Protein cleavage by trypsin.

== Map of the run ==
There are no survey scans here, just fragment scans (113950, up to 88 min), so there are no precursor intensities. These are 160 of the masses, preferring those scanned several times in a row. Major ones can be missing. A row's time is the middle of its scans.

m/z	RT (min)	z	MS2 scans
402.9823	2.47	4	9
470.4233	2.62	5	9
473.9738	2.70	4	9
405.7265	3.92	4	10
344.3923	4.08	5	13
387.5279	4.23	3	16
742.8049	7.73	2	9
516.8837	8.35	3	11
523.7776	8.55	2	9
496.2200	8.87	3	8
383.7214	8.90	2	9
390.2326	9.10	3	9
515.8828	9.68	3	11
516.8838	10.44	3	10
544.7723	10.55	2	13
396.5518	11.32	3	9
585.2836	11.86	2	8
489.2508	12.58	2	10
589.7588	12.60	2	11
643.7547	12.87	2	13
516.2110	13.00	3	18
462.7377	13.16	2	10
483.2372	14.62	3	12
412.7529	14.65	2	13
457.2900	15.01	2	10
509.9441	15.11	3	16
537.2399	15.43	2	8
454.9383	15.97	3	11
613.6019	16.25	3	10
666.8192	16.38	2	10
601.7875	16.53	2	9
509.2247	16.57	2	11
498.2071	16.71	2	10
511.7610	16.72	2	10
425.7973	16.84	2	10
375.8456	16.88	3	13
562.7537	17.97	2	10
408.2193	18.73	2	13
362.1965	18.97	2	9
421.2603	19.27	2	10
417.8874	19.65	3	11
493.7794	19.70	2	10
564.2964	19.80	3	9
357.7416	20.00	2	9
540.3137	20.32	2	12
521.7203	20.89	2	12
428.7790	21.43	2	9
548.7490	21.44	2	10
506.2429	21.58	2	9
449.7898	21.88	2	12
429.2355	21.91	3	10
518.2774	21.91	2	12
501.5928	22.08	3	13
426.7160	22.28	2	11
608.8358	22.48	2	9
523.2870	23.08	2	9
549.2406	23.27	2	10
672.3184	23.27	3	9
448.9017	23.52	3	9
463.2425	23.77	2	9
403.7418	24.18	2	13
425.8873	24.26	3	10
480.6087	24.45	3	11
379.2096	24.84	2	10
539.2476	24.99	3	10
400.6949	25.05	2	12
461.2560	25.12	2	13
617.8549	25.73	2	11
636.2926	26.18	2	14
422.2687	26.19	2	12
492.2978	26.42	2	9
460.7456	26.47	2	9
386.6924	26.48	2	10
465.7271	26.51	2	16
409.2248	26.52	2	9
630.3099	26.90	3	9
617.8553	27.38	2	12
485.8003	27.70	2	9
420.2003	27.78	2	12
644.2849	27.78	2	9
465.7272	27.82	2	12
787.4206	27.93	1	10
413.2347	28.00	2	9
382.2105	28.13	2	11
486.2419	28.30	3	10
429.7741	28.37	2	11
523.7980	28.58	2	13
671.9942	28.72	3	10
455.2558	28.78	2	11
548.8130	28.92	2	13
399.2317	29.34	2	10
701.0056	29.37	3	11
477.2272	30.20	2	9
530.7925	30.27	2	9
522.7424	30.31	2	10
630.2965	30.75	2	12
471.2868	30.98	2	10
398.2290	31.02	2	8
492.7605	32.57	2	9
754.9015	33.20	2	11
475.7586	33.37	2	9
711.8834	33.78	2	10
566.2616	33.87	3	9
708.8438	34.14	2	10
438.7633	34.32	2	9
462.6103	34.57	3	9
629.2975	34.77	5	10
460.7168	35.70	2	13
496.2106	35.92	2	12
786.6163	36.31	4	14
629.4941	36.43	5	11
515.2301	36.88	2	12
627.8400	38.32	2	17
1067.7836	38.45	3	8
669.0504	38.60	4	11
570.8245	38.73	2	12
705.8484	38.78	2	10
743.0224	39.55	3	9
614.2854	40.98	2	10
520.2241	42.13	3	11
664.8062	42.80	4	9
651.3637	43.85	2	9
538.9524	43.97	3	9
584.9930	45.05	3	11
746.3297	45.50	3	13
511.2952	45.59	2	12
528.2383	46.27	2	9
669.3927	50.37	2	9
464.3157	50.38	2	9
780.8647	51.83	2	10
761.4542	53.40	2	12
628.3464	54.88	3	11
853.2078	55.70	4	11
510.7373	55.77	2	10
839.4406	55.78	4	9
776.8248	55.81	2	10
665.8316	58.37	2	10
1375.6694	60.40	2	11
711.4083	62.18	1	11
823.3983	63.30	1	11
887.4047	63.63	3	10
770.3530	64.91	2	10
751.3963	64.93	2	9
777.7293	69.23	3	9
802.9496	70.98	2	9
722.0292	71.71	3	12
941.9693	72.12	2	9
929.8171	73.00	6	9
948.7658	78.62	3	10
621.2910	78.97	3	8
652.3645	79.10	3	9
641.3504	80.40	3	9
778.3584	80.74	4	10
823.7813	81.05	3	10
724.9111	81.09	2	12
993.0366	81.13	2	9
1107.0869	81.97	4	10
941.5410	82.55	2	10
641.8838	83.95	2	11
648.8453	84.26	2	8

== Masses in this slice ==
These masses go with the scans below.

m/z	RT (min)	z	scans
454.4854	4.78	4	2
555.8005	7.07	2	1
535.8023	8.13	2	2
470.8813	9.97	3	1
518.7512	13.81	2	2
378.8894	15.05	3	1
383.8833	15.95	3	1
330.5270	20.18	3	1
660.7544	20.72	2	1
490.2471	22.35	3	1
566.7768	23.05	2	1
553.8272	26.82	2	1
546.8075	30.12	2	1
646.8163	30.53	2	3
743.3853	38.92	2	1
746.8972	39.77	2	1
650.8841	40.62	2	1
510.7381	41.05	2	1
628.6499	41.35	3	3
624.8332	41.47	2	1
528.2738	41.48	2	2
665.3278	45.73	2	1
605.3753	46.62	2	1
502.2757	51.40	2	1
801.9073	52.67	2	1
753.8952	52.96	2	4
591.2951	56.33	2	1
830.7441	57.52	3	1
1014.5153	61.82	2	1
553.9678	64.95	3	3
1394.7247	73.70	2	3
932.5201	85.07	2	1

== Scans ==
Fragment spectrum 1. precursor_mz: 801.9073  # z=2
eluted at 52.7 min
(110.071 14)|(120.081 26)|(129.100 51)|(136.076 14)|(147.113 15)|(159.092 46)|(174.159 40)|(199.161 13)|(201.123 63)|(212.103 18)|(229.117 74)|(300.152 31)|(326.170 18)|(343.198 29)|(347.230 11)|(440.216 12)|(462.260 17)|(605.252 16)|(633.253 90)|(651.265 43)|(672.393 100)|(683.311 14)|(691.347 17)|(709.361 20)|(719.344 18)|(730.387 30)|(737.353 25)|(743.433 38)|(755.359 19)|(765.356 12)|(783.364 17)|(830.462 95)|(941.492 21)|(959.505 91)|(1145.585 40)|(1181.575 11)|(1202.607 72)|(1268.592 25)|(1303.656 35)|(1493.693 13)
Fragment matches: y(1) +K at 147.113; y(3) +SL at 347.230; y(4) +D at 462.260; y(6) +PI at 672.393; y(7) +A at 743.433; y(8) +S at 830.462; y(9) +E at 959.505; y(10) +W at 1145.585; y(11) +G at 1202.607; y(12) +T at 1303.656; b(2) +DL at 229.117; b(3) +A at 300.152; y(9)-H2O at 941.492; b(5)-H2O at 440.216; a(2) at 201.123; PID internal at 326.170; LATG internal at 343.198; imm(W) at 159.092
Suggested sequence: DLATGWESAPIDSLK (confidence 99%)

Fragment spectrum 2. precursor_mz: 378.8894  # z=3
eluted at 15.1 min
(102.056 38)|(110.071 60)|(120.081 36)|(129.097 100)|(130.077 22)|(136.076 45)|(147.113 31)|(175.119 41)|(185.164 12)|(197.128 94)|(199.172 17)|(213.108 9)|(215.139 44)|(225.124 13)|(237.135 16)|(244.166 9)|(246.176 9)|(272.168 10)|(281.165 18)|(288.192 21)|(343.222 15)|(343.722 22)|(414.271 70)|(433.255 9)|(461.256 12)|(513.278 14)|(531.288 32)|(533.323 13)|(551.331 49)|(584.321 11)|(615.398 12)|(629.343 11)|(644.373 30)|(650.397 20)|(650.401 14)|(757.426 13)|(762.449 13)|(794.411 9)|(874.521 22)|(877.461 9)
Fragment matches: y(1) +K at 147.113; y(2) +V at 246.176; y(4) +PA at 414.271; y(5) +H at 551.331; y(6) +V at 650.397; b(5) at 584.321; y(8)-H2O at 874.521; b(2)-H2O at 225.124; a(1) at 102.056; a(2) at 215.139; imm(H) at 110.071
Suggested sequence: ELEIVHPAVK (confidence 99%)

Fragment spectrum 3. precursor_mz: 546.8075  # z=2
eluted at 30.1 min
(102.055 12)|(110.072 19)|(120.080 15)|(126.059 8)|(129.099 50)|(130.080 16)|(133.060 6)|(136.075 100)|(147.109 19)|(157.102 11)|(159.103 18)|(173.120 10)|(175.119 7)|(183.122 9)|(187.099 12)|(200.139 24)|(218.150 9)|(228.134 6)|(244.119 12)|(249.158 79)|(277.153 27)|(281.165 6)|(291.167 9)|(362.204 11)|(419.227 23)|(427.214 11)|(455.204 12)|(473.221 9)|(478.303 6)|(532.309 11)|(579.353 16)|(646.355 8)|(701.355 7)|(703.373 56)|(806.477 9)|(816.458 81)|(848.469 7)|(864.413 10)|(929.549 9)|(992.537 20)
Fragment matches: y(3) +GSK at 291.167; y(4) +A at 362.204; y(5) +G at 419.227; y(6) +I at 532.309; y(7) +N at 646.355; y(8) +G at 703.373; y(9) +L at 816.458; y(10) +L at 929.549; b(2) +YL at 277.153; a(2) at 249.158; NI-CO internal at 200.139; NI internal at 228.134; imm(Y) at 136.075
Suggested sequence: YLLGNIGAGSK (confidence 99%)

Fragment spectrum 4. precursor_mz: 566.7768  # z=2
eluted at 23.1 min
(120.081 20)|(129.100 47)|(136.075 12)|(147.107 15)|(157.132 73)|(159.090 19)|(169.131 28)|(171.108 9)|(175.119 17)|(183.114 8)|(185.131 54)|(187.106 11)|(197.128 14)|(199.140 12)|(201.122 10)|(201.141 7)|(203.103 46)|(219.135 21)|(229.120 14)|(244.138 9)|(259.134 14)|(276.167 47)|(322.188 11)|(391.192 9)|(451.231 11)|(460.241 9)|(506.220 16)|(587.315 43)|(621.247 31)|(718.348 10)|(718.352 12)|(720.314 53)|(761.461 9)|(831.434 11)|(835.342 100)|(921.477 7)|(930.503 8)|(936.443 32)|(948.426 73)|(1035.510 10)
Fragment matches: y(1) +R at 175.119; y(2) +T at 276.167; y(3) +D at 391.192; y(4) +D at 506.220; y(5) +D at 621.247; y(6) +V at 720.314; y(7) +D at 835.342; y(8) +L at 948.426; b(2) +AL at 185.131; a(2) at 157.132; LD-CO internal at 201.122; LD internal at 229.120
Suggested sequence: ALLDVDDDTR (confidence 99%)

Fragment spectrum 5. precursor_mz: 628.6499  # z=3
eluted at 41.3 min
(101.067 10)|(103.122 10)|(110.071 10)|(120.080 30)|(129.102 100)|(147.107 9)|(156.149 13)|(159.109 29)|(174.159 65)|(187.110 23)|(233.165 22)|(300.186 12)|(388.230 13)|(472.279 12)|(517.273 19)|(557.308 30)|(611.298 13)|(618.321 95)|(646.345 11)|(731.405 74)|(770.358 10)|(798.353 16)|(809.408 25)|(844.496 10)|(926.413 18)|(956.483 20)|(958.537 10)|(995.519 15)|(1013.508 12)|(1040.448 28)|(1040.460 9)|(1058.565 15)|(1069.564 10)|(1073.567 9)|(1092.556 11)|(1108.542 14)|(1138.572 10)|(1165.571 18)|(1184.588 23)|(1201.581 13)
Fragment matches: y(3) +VNR at 388.230; y(4) +E at 517.273; y(5) +T at 618.321; y(6) +L at 731.405; y(7) +L at 844.496; y(8) +N at 958.537; b(8) at 798.353; b(9) +Q at 926.413; b(10) +N at 1040.460; y(9)-NH3 at 1069.564; a(8) at 770.358; imm(H) at 110.071; imm(F) at 120.080
Suggested sequence: GGDVHQGFQNLLTEVNR (confidence 90%)

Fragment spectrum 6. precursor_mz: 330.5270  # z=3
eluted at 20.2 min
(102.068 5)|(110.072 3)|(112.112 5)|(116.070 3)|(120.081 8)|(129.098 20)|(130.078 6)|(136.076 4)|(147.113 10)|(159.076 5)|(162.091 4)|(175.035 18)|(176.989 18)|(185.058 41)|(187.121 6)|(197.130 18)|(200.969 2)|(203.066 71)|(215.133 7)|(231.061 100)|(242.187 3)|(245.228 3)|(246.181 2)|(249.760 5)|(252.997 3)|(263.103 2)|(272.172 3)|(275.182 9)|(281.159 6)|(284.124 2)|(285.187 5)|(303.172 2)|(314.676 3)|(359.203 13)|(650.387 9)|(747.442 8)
Fragment matches: y(1) +K at 147.113; y(2) +V at 246.181; y(3)++ +F at 197.130; y(6) +SGI at 650.387; y(7) +P at 747.442; imm(F) at 120.081
Suggested sequence: LEPSGIFVK (confidence 80%)

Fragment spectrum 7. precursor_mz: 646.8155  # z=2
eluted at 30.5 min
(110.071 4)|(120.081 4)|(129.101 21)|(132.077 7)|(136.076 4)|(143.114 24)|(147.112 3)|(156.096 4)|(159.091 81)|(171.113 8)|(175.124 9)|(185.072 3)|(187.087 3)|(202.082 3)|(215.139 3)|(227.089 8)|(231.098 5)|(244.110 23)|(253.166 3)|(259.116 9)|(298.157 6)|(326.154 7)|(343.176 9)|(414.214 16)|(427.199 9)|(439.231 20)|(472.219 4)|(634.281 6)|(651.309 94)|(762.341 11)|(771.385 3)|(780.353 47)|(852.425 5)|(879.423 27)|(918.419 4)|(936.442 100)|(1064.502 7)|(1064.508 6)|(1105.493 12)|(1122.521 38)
Fragment matches: y(3) +YTR at 439.231; y(5) +PD at 651.309; y(6) +E at 780.353; y(7) +V at 879.423; y(8) +G at 936.442; y(9) +W at 1122.521; b(2) +AV at 171.113; b(4) +WG at 414.214; y(5)-NH3 at 634.281; y(6)-H2O at 762.341; y(9)-NH3 at 1105.493; WG internal at 244.110; VWG internal at 343.176; WGVE internal at 472.219; imm(Y) at 136.076; imm(W) at 159.091
Suggested sequence: AVWGVEPDYTR (confidence 99%)

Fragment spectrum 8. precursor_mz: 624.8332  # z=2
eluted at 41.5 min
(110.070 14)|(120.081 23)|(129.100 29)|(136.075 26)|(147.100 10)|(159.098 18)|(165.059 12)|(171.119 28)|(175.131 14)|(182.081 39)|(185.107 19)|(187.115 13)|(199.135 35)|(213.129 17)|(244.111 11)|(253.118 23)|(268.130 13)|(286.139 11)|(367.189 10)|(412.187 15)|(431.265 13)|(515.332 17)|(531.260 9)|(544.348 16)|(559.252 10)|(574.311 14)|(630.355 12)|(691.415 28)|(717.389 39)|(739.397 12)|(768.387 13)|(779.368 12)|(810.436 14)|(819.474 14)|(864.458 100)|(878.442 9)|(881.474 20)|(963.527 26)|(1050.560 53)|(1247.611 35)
Fragment matches: y(5) at 515.332; y(6) +D at 630.355; y(7) +S at 717.389; y(8) +F at 864.458; y(9) +V at 963.527; y(10) +S at 1050.560; y(11)++ +P at 574.311; b(3) +TPS at 286.139; b(3)-H2O at 268.130; imm(F) at 120.081
Suggested sequence: TPSVFSDALVGR (confidence 99%)

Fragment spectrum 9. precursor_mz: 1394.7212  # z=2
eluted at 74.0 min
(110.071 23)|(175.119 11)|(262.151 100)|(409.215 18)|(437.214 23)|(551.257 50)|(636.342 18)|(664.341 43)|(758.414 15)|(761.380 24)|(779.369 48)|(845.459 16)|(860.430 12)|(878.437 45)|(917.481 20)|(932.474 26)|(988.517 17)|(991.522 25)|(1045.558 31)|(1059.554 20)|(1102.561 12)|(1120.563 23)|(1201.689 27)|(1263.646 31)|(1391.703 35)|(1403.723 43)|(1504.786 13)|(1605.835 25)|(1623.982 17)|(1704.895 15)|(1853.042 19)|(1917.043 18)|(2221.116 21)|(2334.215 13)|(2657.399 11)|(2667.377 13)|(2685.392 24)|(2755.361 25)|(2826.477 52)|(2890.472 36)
Fragment matches: y(1) +R at 175.119; y(9) at 917.481; y(10) +A at 988.517; y(11) +A at 1059.554; y(13) +GF at 1263.646; y(14) +Q at 1391.703; y(15) +I at 1504.786; y(16) +T at 1605.835; y(17) +V at 1704.895
Suggested sequence: ELGVLADGDTIVTIQGFAAGVGNSNTLR (confidence 90%)

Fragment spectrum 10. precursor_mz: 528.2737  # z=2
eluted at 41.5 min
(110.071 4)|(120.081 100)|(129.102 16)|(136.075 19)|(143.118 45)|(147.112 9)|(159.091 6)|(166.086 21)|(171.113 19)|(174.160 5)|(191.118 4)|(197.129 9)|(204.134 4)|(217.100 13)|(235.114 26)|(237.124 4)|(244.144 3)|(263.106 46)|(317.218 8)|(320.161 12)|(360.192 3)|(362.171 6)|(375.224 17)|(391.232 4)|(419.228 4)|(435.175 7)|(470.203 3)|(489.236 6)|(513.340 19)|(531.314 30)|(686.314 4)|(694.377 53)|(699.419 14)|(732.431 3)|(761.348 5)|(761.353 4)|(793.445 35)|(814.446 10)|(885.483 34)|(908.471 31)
Fragment matches: y(1) +K at 147.112; y(3) +ID at 375.224; y(5) +GV at 531.314; y(6) +Y at 694.377; y(7) +V at 793.445; y(8) +D at 908.471; b(2) +FD at 263.106; b(3) +V at 362.171; y(1)-H2O at 129.102; VYG internal at 320.161; VYGV internal at 419.228; imm(F) at 120.081; imm(Y) at 136.075
Suggested sequence: FDVYGVIDK (confidence 99%)

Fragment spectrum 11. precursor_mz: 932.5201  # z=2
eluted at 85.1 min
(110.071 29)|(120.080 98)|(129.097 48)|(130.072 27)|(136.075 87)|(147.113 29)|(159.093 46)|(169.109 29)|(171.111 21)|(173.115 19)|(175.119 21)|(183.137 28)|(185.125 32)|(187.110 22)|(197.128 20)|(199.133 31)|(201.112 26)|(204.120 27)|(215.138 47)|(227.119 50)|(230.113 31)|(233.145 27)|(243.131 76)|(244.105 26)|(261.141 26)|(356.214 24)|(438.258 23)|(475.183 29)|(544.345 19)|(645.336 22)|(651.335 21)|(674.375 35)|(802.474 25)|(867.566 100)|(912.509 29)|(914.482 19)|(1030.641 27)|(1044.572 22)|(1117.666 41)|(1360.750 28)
Fragment matches: y(1) +K at 147.113; y(5) at 544.345; y(8) +PLL at 867.566; y(9) +Y at 1030.641; y(10) +S at 1117.666; y(12) +NE at 1360.750; b(2) +EL at 243.131; b(3) +L at 356.214; y(2)-NH3 at 187.110; a(2) at 215.138; LG internal at 171.111; imm(F) at 120.080; imm(Y) at 136.075
Suggested sequence: ELLFNESYPLLNILGK via the M+1 peak (confidence 99%)

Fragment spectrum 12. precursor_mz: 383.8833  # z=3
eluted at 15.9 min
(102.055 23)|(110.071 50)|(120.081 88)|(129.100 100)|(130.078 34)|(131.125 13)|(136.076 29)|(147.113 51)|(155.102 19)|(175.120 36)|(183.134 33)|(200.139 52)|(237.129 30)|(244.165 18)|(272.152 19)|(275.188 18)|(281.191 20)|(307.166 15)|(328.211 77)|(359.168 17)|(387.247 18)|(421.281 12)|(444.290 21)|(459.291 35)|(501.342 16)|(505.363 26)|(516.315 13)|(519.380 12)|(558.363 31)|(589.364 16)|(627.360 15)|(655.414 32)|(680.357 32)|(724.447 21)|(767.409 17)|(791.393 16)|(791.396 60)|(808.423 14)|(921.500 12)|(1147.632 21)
Fragment matches: y(1) +K at 147.113; y(5) at 680.357; y(6) +Q at 808.423; y(7) +L at 921.500; y(6)-NH3 at 791.393; a(2) at 200.139; imm(E) at 102.055; imm(F) at 120.081
Suggested sequence: NILQEEFKK via the M+1 peak (confidence 85%)

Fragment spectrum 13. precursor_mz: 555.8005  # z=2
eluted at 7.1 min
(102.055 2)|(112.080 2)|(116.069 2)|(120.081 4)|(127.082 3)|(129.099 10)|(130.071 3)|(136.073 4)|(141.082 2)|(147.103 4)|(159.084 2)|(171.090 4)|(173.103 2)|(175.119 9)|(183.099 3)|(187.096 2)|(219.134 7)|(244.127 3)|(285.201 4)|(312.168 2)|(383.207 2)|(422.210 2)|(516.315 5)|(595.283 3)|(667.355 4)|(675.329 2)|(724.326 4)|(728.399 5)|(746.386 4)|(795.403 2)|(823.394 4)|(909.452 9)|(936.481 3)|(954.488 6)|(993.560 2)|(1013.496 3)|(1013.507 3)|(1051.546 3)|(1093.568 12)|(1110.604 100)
Fragment matches: y(1) +R at 175.119; y(4) +EVL at 516.315; y(6) +PD at 728.399; y(8) +PE at 954.488; b(3) +RPE at 383.207; b(5) +PD at 595.283; b(6) +E at 724.326; b(7) +V at 823.394; b(8) +L at 936.481; a(7) at 795.403; imm(E) at 102.055
Suggested sequence: RPEPDEVLR (confidence 99%)

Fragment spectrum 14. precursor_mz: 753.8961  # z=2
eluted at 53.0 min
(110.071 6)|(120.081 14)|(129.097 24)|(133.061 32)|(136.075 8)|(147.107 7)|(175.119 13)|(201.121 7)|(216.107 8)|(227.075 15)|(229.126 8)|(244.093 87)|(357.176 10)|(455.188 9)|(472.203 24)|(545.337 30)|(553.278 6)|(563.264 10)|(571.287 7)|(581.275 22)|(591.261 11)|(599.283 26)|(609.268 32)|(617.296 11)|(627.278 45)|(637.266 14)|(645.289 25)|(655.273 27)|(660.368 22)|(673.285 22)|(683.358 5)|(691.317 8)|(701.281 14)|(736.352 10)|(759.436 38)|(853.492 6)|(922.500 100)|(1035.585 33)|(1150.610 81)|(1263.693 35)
Fragment matches: y(1) +R at 175.119; y(5) at 545.337; y(6) +D at 660.368; y(7) +V at 759.436; y(8) +Y at 922.500; y(9) +I at 1035.585; y(10) +D at 1150.610; y(11) +I at 1263.693; b(2) +DQ at 244.093; b(3) +I at 357.176; b(4) +D at 472.203; imm(Y) at 136.075
Suggested sequence: DQIDIYVDSALVR (confidence 99%)

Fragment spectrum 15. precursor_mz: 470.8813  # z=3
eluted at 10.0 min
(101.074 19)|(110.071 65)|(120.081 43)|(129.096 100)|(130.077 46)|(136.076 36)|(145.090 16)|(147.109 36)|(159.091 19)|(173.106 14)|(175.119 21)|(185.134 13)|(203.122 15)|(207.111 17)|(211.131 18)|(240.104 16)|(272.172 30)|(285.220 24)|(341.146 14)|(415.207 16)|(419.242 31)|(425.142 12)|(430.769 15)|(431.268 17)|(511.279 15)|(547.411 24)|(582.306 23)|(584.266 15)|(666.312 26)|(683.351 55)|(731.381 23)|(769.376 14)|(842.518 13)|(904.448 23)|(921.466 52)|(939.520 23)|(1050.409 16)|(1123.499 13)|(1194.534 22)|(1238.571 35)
Fragment matches: none made
Suggested sequence: not identified

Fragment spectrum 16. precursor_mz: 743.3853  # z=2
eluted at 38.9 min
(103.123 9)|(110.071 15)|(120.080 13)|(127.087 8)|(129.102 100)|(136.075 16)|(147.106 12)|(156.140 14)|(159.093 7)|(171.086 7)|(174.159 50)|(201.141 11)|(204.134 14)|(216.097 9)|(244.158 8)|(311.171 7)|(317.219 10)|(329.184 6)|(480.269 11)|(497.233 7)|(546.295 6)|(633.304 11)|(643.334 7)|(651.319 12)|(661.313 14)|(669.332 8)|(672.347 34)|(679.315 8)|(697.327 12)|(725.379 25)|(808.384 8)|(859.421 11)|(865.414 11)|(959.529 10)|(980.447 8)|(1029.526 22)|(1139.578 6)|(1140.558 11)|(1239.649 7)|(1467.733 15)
Fragment matches: y(2) +GK at 204.134; y(3) +L at 317.219; y(5) +YY at 643.334; y(7) +N(deam)T at 859.421; y(9) +GL at 1029.526; b(2) +QS at 216.097; b(3) +I at 329.184; y(1)-H2O at 129.102; y(10)-H2O at 1139.578; y(10)-NH3 at 1140.558; b(3)-H2O at 311.171; b(5)-NH3 at 497.233; imm(Y) at 136.075
Suggested sequence: QSIQGLN(deam)TYYLGK (confidence 95%)

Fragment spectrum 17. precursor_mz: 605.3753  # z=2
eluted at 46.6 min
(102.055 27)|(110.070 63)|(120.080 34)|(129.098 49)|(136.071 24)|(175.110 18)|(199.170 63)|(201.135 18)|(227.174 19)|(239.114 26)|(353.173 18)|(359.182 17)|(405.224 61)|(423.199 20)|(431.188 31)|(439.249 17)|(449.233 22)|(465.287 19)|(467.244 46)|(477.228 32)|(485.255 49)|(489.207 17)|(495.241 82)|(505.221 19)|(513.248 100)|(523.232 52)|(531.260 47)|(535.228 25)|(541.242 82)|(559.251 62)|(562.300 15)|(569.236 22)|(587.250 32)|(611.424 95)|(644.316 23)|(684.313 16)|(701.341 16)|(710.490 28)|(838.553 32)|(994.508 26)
Fragment matches: y(5) at 611.424; y(6) +V at 710.490; y(7) +Q at 838.553; a(1) at 102.055
Suggested sequence: ELQQVPILLR via the M+1 peak (confidence 50%) or ELQQVPLLLR via the M+1 peak (confidence 15%)

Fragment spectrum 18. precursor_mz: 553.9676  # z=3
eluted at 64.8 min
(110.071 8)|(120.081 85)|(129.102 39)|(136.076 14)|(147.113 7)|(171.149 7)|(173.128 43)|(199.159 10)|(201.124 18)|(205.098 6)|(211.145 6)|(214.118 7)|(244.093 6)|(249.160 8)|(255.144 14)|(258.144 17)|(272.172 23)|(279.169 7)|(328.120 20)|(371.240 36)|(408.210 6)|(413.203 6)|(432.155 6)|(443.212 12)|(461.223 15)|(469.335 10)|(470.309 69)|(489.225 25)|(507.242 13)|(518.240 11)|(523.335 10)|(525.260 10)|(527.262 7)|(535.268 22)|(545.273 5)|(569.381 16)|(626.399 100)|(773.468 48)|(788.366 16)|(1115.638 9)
Fragment matches: y(2) +PR at 272.172; y(3) +V at 371.240; y(4) +V at 470.309; y(5) +V at 569.381; y(6) +G at 626.399; y(7) +F at 773.468; b(2) +SL at 201.124; b(3) +G at 258.144; b(6) +VGM at 545.273; b(9) +AGD at 788.366; y(2)-NH3 at 255.144; b(6)-H2O at 527.262; a(2) at 173.128; FG internal at 205.098; GVG internal at 214.118; AGD internal at 244.093; imm(F) at 120.081
Suggested sequence: SLGVGMAGDVFGVVVPR (confidence 99%)

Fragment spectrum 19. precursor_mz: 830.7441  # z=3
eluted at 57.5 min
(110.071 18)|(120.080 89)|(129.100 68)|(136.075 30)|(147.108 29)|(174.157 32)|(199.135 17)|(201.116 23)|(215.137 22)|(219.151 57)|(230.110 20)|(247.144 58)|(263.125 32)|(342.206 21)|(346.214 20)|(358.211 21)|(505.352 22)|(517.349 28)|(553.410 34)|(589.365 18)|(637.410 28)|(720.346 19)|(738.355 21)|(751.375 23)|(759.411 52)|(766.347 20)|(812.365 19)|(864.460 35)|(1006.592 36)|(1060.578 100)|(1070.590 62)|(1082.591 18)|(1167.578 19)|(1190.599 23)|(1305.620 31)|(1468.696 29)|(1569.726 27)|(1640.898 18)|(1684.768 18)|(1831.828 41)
Fragment matches: y(11) at 1190.599; y(12) +D at 1305.620; y(13) +Y at 1468.696; y(14) +T at 1569.726; y(15) +D at 1684.768; y(16) +F at 1831.828; b(2) +FV at 247.144; b(3) +V at 346.214; a(2) at 219.151; KGAT internal at 358.211; imm(F) at 120.080; imm(Y) at 136.075
Suggested sequence: FVVLTVFDTYDDDDEVKGATIK (confidence 90%)

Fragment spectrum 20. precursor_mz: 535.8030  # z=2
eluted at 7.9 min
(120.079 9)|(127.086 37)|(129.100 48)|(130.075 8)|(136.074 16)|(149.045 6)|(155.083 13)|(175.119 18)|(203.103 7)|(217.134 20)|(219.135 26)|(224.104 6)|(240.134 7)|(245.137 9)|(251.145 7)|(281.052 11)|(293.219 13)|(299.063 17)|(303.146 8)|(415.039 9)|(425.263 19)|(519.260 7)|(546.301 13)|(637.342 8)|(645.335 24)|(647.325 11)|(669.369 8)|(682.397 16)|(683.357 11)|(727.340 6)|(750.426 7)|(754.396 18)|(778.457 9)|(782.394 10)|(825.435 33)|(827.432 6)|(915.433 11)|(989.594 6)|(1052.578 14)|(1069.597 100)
Fragment matches: y(1) +R at 175.119; y(3) +HL at 425.263; y(5) +PD at 637.342; y(6) +L at 750.426; b(5) at 645.335; b(6) +H at 782.394; b(2)-NH3 at 303.146; a(6) at 754.396; parent at 1069.597; imm(Y) at 136.074
Suggested sequence: YRLPDHLR via the M+1 peak (confidence 99%)

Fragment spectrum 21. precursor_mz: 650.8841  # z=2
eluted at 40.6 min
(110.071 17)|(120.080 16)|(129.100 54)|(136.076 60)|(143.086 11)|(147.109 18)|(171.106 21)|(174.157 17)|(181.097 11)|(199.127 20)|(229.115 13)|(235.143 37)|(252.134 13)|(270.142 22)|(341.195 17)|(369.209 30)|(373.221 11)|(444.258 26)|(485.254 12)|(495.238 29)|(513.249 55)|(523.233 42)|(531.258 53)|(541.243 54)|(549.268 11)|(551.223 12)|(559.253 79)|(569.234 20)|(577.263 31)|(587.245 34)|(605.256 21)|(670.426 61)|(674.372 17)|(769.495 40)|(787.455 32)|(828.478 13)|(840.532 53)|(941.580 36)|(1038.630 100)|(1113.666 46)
Fragment matches: y(3) +PTR at 373.221; y(4) +A at 444.258; y(6) +IL at 670.426; y(7) +V at 769.495; y(8) +A at 840.532; y(9) +T at 941.580; y(10) +P at 1038.630; a(2) at 235.143; imm(Y) at 136.076
Suggested sequence: VYPTAVILAPTR (confidence 99%)

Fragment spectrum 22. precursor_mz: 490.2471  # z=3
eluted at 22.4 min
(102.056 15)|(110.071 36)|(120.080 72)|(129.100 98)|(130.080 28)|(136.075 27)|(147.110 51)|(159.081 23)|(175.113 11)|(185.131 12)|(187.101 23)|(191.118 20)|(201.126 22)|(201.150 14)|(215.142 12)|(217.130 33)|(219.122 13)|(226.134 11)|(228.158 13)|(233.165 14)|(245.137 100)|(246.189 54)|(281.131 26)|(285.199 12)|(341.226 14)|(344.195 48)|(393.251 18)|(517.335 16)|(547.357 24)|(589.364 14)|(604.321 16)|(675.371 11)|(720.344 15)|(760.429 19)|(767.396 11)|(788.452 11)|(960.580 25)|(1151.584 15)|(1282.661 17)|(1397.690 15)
Fragment matches: y(1) +K at 147.110; y(6) at 675.371; y(7) +L at 788.452; y(11) at 1282.661; y(12) +D at 1397.690; y(2)-NH3 at 201.126; imm(E) at 102.056; imm(H) at 110.071
Suggested sequence: ADLEDHLEQISAK (confidence 90%)

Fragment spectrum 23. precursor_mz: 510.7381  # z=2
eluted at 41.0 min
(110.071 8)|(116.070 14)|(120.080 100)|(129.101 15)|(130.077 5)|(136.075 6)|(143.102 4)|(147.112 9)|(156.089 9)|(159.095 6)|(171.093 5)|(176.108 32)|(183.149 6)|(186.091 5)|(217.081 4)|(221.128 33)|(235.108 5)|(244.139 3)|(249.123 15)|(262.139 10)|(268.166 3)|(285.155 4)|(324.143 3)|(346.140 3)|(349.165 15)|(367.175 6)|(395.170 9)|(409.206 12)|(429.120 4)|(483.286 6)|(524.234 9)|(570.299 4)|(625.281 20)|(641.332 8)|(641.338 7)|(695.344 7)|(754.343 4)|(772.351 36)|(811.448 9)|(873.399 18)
Fragment matches: y(1) +K at 147.112; y(2) +D at 262.139; y(3) +F at 409.206; y(4) +D at 524.234; y(5) +T at 625.281; y(6) +F at 772.351; y(7) +T at 873.399; b(2) +FT at 249.123; y(1)-H2O at 129.101; y(6)-H2O at 754.343; a(2) at 221.128; TD internal at 217.081; imm(F) at 120.080
Suggested sequence: FTFTDFDK (confidence 99%)

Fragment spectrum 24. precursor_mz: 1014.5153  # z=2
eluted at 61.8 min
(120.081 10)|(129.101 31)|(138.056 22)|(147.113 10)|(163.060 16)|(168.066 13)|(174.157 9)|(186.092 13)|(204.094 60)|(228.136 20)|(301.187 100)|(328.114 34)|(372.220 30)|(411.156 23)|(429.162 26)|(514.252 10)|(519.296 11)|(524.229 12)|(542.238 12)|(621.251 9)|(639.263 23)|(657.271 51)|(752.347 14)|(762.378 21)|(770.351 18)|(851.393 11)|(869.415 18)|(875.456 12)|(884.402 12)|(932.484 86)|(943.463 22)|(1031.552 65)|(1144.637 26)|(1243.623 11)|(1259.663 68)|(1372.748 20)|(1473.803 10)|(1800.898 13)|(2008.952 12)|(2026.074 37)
Fragment matches: y(1) +K at 147.113; y(3) +PG at 301.187; y(4) +A at 372.220; y(5) +F at 519.296; y(7) +NE at 762.378; y(8) +L at 875.456; y(9) +G at 932.484; y(10) +V at 1031.552; y(11) +I at 1144.637; y(12) +D at 1259.663; y(13) +I at 1372.748; y(14) +T at 1473.803; y(17) +PDD at 1800.898; b(2) +IN at 228.136; b(8) at 884.402; y(1)-H2O at 129.101; b(6)-NH3 at 639.263; b(7)-NH3 at 752.347; PDD internal at 328.114; PDDT internal at 429.162; PDDTID internal at 657.271; imm(F) at 120.081
Suggested sequence: INPDDTIDIVGLNEFAPGK (confidence 99%)

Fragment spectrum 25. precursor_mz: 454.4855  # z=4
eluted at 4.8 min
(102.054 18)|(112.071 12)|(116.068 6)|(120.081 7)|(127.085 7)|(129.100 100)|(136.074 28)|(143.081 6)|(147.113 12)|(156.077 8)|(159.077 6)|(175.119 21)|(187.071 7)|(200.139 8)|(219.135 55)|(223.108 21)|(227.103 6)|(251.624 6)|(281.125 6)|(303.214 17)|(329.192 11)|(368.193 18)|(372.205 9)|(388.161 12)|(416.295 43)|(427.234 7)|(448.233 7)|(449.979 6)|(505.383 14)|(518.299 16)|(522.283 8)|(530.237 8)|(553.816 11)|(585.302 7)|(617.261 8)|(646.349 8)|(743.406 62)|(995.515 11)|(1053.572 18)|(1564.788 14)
Fragment matches: y(1) +R at 175.119; y(2) +K at 303.214; y(3) +L at 416.295; y(5) +DD at 646.349; y(6) +P at 743.406; y(6)++ at 372.205; y(14) at 1564.788; y(14)+++ at 522.283; b(3) +SYH at 388.161; b(5) +AA at 530.237; b(6) +S at 617.261; y(3)-NH3++ at 200.139; y(9)-NH3 at 1053.572; a(2) at 223.108; parent-H2O++++ at 449.979; AA internal at 143.081; AS internal at 159.077; imm(Y) at 136.074
Suggested sequence: SYHAASQQAKPDDLKR (confidence 70%) or SYHAASQQAKPDDIKR (confidence 30%)

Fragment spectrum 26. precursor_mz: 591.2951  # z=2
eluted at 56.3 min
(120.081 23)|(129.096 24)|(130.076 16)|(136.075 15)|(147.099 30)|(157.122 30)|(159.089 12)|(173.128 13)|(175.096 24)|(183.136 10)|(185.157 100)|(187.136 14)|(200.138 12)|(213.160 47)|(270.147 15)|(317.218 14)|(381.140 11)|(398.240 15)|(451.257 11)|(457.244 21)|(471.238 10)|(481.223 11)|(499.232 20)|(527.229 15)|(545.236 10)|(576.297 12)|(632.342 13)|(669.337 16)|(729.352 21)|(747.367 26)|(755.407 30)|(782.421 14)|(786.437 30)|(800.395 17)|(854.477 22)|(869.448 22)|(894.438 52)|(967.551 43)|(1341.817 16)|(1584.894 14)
Fragment matches: y(3) +LGK at 317.218; y(5) +WE at 632.342; y(6) +D at 747.367; y(7) +F at 894.438; y(6)-H2O at 729.352; b(3)-H2O at 270.147; imm(F) at 120.081; imm(W) at 159.089
Suggested sequence: SSIFDWELGK (confidence 90%)

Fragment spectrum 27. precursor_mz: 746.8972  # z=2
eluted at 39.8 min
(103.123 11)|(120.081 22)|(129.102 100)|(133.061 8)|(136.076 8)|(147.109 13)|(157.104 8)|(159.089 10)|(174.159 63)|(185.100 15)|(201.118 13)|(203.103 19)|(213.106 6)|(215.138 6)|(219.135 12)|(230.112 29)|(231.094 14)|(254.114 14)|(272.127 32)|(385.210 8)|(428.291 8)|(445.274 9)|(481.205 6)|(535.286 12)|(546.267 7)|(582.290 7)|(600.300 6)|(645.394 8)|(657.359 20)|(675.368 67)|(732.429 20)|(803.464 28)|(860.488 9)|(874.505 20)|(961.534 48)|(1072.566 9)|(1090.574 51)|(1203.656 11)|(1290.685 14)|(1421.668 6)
Fragment matches: y(4) at 445.274; y(6) +SL at 645.394; y(7) +S at 732.429; y(8) +A at 803.464; y(9) +A at 874.505; y(10) +S at 961.534; y(11) +E at 1090.574; y(12) +I at 1203.656; y(13) +S at 1290.685; b(2) +TT at 203.103; y(1)-H2O at 129.102; y(11)-H2O at 1072.566; b(3)-H2O at 272.127; b(4)-H2O at 385.210; SAA internal at 230.112
Suggested sequence: TTSIESAASSLNALK (confidence 99%)

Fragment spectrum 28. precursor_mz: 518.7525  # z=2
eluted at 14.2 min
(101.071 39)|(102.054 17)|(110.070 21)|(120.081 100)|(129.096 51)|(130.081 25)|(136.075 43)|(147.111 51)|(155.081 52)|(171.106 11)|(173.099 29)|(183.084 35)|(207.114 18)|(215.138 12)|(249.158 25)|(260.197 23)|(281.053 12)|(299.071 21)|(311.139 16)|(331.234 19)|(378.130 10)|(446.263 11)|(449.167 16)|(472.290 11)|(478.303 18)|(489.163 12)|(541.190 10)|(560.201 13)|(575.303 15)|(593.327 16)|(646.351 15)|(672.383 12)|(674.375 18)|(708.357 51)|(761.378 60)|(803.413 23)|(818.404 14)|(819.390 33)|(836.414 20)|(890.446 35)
Fragment matches: y(1) +K at 147.111; y(2) +I at 260.197; y(3) +A at 331.234; y(4) +F at 478.303; y(5) +D at 593.327; y(6) +D at 708.357; y(7) +Q at 836.414; y(7)-H2O at 818.404; y(7)-NH3 at 819.390; b(5)-H2O at 541.190; a(1) at 102.054; DDF internal at 378.130; DDFA internal at 449.167; imm(Q) at 101.071; imm(F) at 120.081
Suggested sequence: EAQDDFAIK (confidence 99%)

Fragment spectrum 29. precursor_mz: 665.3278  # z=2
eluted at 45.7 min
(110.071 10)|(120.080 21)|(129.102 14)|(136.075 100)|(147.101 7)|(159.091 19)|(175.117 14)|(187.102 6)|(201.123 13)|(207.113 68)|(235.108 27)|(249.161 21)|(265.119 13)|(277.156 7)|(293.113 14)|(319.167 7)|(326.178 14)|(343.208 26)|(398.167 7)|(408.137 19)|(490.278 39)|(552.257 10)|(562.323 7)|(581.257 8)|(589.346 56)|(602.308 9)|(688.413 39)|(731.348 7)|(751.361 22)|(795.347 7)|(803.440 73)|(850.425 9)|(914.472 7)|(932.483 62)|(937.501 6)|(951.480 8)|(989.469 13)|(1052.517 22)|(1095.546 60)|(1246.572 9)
Fragment matches: y(1) +R at 175.117; y(3) +PA at 343.208; y(4) +F at 490.278; y(5) +V at 589.346; y(6) +V at 688.413; y(7) +D at 803.440; y(8) +E at 932.483; y(9) +Y at 1095.546; b(2) +SF at 235.108; b(3) +Y at 398.167; y(3)-NH3 at 326.178; y(8)-H2O at 914.472; a(2) at 207.113; YE-CO internal at 265.119; YE internal at 293.113; YED internal at 408.137; imm(F) at 120.080; imm(Y) at 136.075
Suggested sequence: SFYEDVVFPAR (confidence 99%)

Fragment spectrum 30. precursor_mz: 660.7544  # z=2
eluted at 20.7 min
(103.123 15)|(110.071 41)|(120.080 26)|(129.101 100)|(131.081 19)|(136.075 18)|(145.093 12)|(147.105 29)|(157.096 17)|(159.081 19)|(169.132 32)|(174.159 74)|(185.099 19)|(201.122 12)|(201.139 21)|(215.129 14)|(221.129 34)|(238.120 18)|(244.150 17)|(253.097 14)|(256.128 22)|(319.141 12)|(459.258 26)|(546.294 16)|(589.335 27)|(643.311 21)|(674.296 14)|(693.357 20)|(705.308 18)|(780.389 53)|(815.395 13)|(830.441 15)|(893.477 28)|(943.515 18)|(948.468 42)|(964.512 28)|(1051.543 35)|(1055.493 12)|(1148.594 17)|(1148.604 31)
Fragment matches: y(2) +HY at 319.141; a(2) at 131.081; imm(H) at 110.071; imm(F) at 120.080; imm(Y) at 136.075
Suggested sequence: GTSDDTFYDHY (confidence 55%)

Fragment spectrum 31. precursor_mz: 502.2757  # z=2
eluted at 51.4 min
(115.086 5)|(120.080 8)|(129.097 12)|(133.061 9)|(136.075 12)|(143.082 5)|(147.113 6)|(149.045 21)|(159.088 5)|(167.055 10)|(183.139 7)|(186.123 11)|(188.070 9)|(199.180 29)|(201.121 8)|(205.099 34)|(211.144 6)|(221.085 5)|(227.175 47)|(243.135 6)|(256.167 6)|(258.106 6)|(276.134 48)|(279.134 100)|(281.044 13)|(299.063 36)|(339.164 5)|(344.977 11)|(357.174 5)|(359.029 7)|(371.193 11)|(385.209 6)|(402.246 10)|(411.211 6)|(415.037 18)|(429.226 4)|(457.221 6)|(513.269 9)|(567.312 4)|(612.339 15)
Fragment matches: y(2) +PY at 279.134; b(2) +AA at 143.082; b(3) +L at 256.167; b(4) +E at 385.209; b(5) +Q at 513.269; b(6) +V at 612.339; a(2) at 115.086; LEQ internal at 371.193; imm(Y) at 136.075
Suggested sequence: AALEQVLPY (confidence 99%)

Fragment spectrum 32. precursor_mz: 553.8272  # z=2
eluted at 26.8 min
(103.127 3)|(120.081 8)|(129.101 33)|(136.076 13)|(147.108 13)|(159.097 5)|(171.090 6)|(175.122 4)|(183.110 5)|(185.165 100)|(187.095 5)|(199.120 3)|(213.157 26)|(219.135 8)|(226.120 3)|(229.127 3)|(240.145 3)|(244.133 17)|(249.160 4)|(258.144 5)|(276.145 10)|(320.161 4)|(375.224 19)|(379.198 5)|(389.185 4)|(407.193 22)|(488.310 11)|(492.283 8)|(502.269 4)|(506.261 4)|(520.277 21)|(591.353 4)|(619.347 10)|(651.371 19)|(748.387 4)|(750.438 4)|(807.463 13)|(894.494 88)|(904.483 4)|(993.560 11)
Fragment matches: y(3) +VEK at 375.224; y(4) +I at 488.310; y(5) +Y at 651.371; y(6) +V at 750.438; y(7) +G at 807.463; y(8) +S at 894.494; y(9) +V at 993.560; b(2) +LV at 213.157; b(6) at 619.347; y(1)-H2O at 129.101; y(2)-H2O at 258.144; a(2) at 185.165; a(6) at 591.353; GVY internal at 320.161; SGVY internal at 407.193; imm(Y) at 136.076
Suggested sequence: LVSGVYIVEK (confidence 99%)

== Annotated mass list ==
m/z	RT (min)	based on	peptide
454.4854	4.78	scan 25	SYHAASQQAKPDDLKR (I or L uncertain)
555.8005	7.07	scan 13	RPEPDEVLR
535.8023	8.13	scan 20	YRLPDHLR via the M+1 peak
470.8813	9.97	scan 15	unknown
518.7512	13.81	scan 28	EAQDDFAIK
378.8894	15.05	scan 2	ELEIVHPAVK
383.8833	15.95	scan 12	NILQEEFKK via the M+1 peak
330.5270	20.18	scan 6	LEPSGIFVK (uncertain)
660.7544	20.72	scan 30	GTSDDTFYDHY (uncertain)
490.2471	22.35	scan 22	ADLEDHLEQISAK
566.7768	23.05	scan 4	ALLDVDDDTR
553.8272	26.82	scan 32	LVSGVYIVEK
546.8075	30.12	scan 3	YLLGNIGAGSK
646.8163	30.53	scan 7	AVWGVEPDYTR
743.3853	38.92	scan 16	QSIQGLN(deam)TYYLGK
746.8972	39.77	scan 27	TTSIESAASSLNALK
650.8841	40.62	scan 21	VYPTAVILAPTR
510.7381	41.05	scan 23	FTFTDFDK
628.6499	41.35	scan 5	GGDVHQGFQNLLTEVNR
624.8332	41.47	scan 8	TPSVFSDALVGR
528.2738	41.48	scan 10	FDVYGVIDK
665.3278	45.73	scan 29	SFYEDVVFPAR
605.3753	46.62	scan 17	ELQQVPILLR via the M+1 peak (only a guess)
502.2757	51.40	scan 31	AALEQVLPY
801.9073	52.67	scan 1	DLATGWESAPIDSLK
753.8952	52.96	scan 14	DQIDIYVDSALVR
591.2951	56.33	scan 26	SSIFDWELGK
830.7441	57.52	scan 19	FVVLTVFDTYDDDDEVKGATIK
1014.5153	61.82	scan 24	INPDDTIDIVGLNEFAPGK
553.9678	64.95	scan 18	SLGVGMAGDVFGVVVPR
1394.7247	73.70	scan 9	ELGVLADGDTIVTIQGFAAGVGNSNTLR
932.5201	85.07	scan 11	ELLFNESYPLLNILGK via the M+1 peak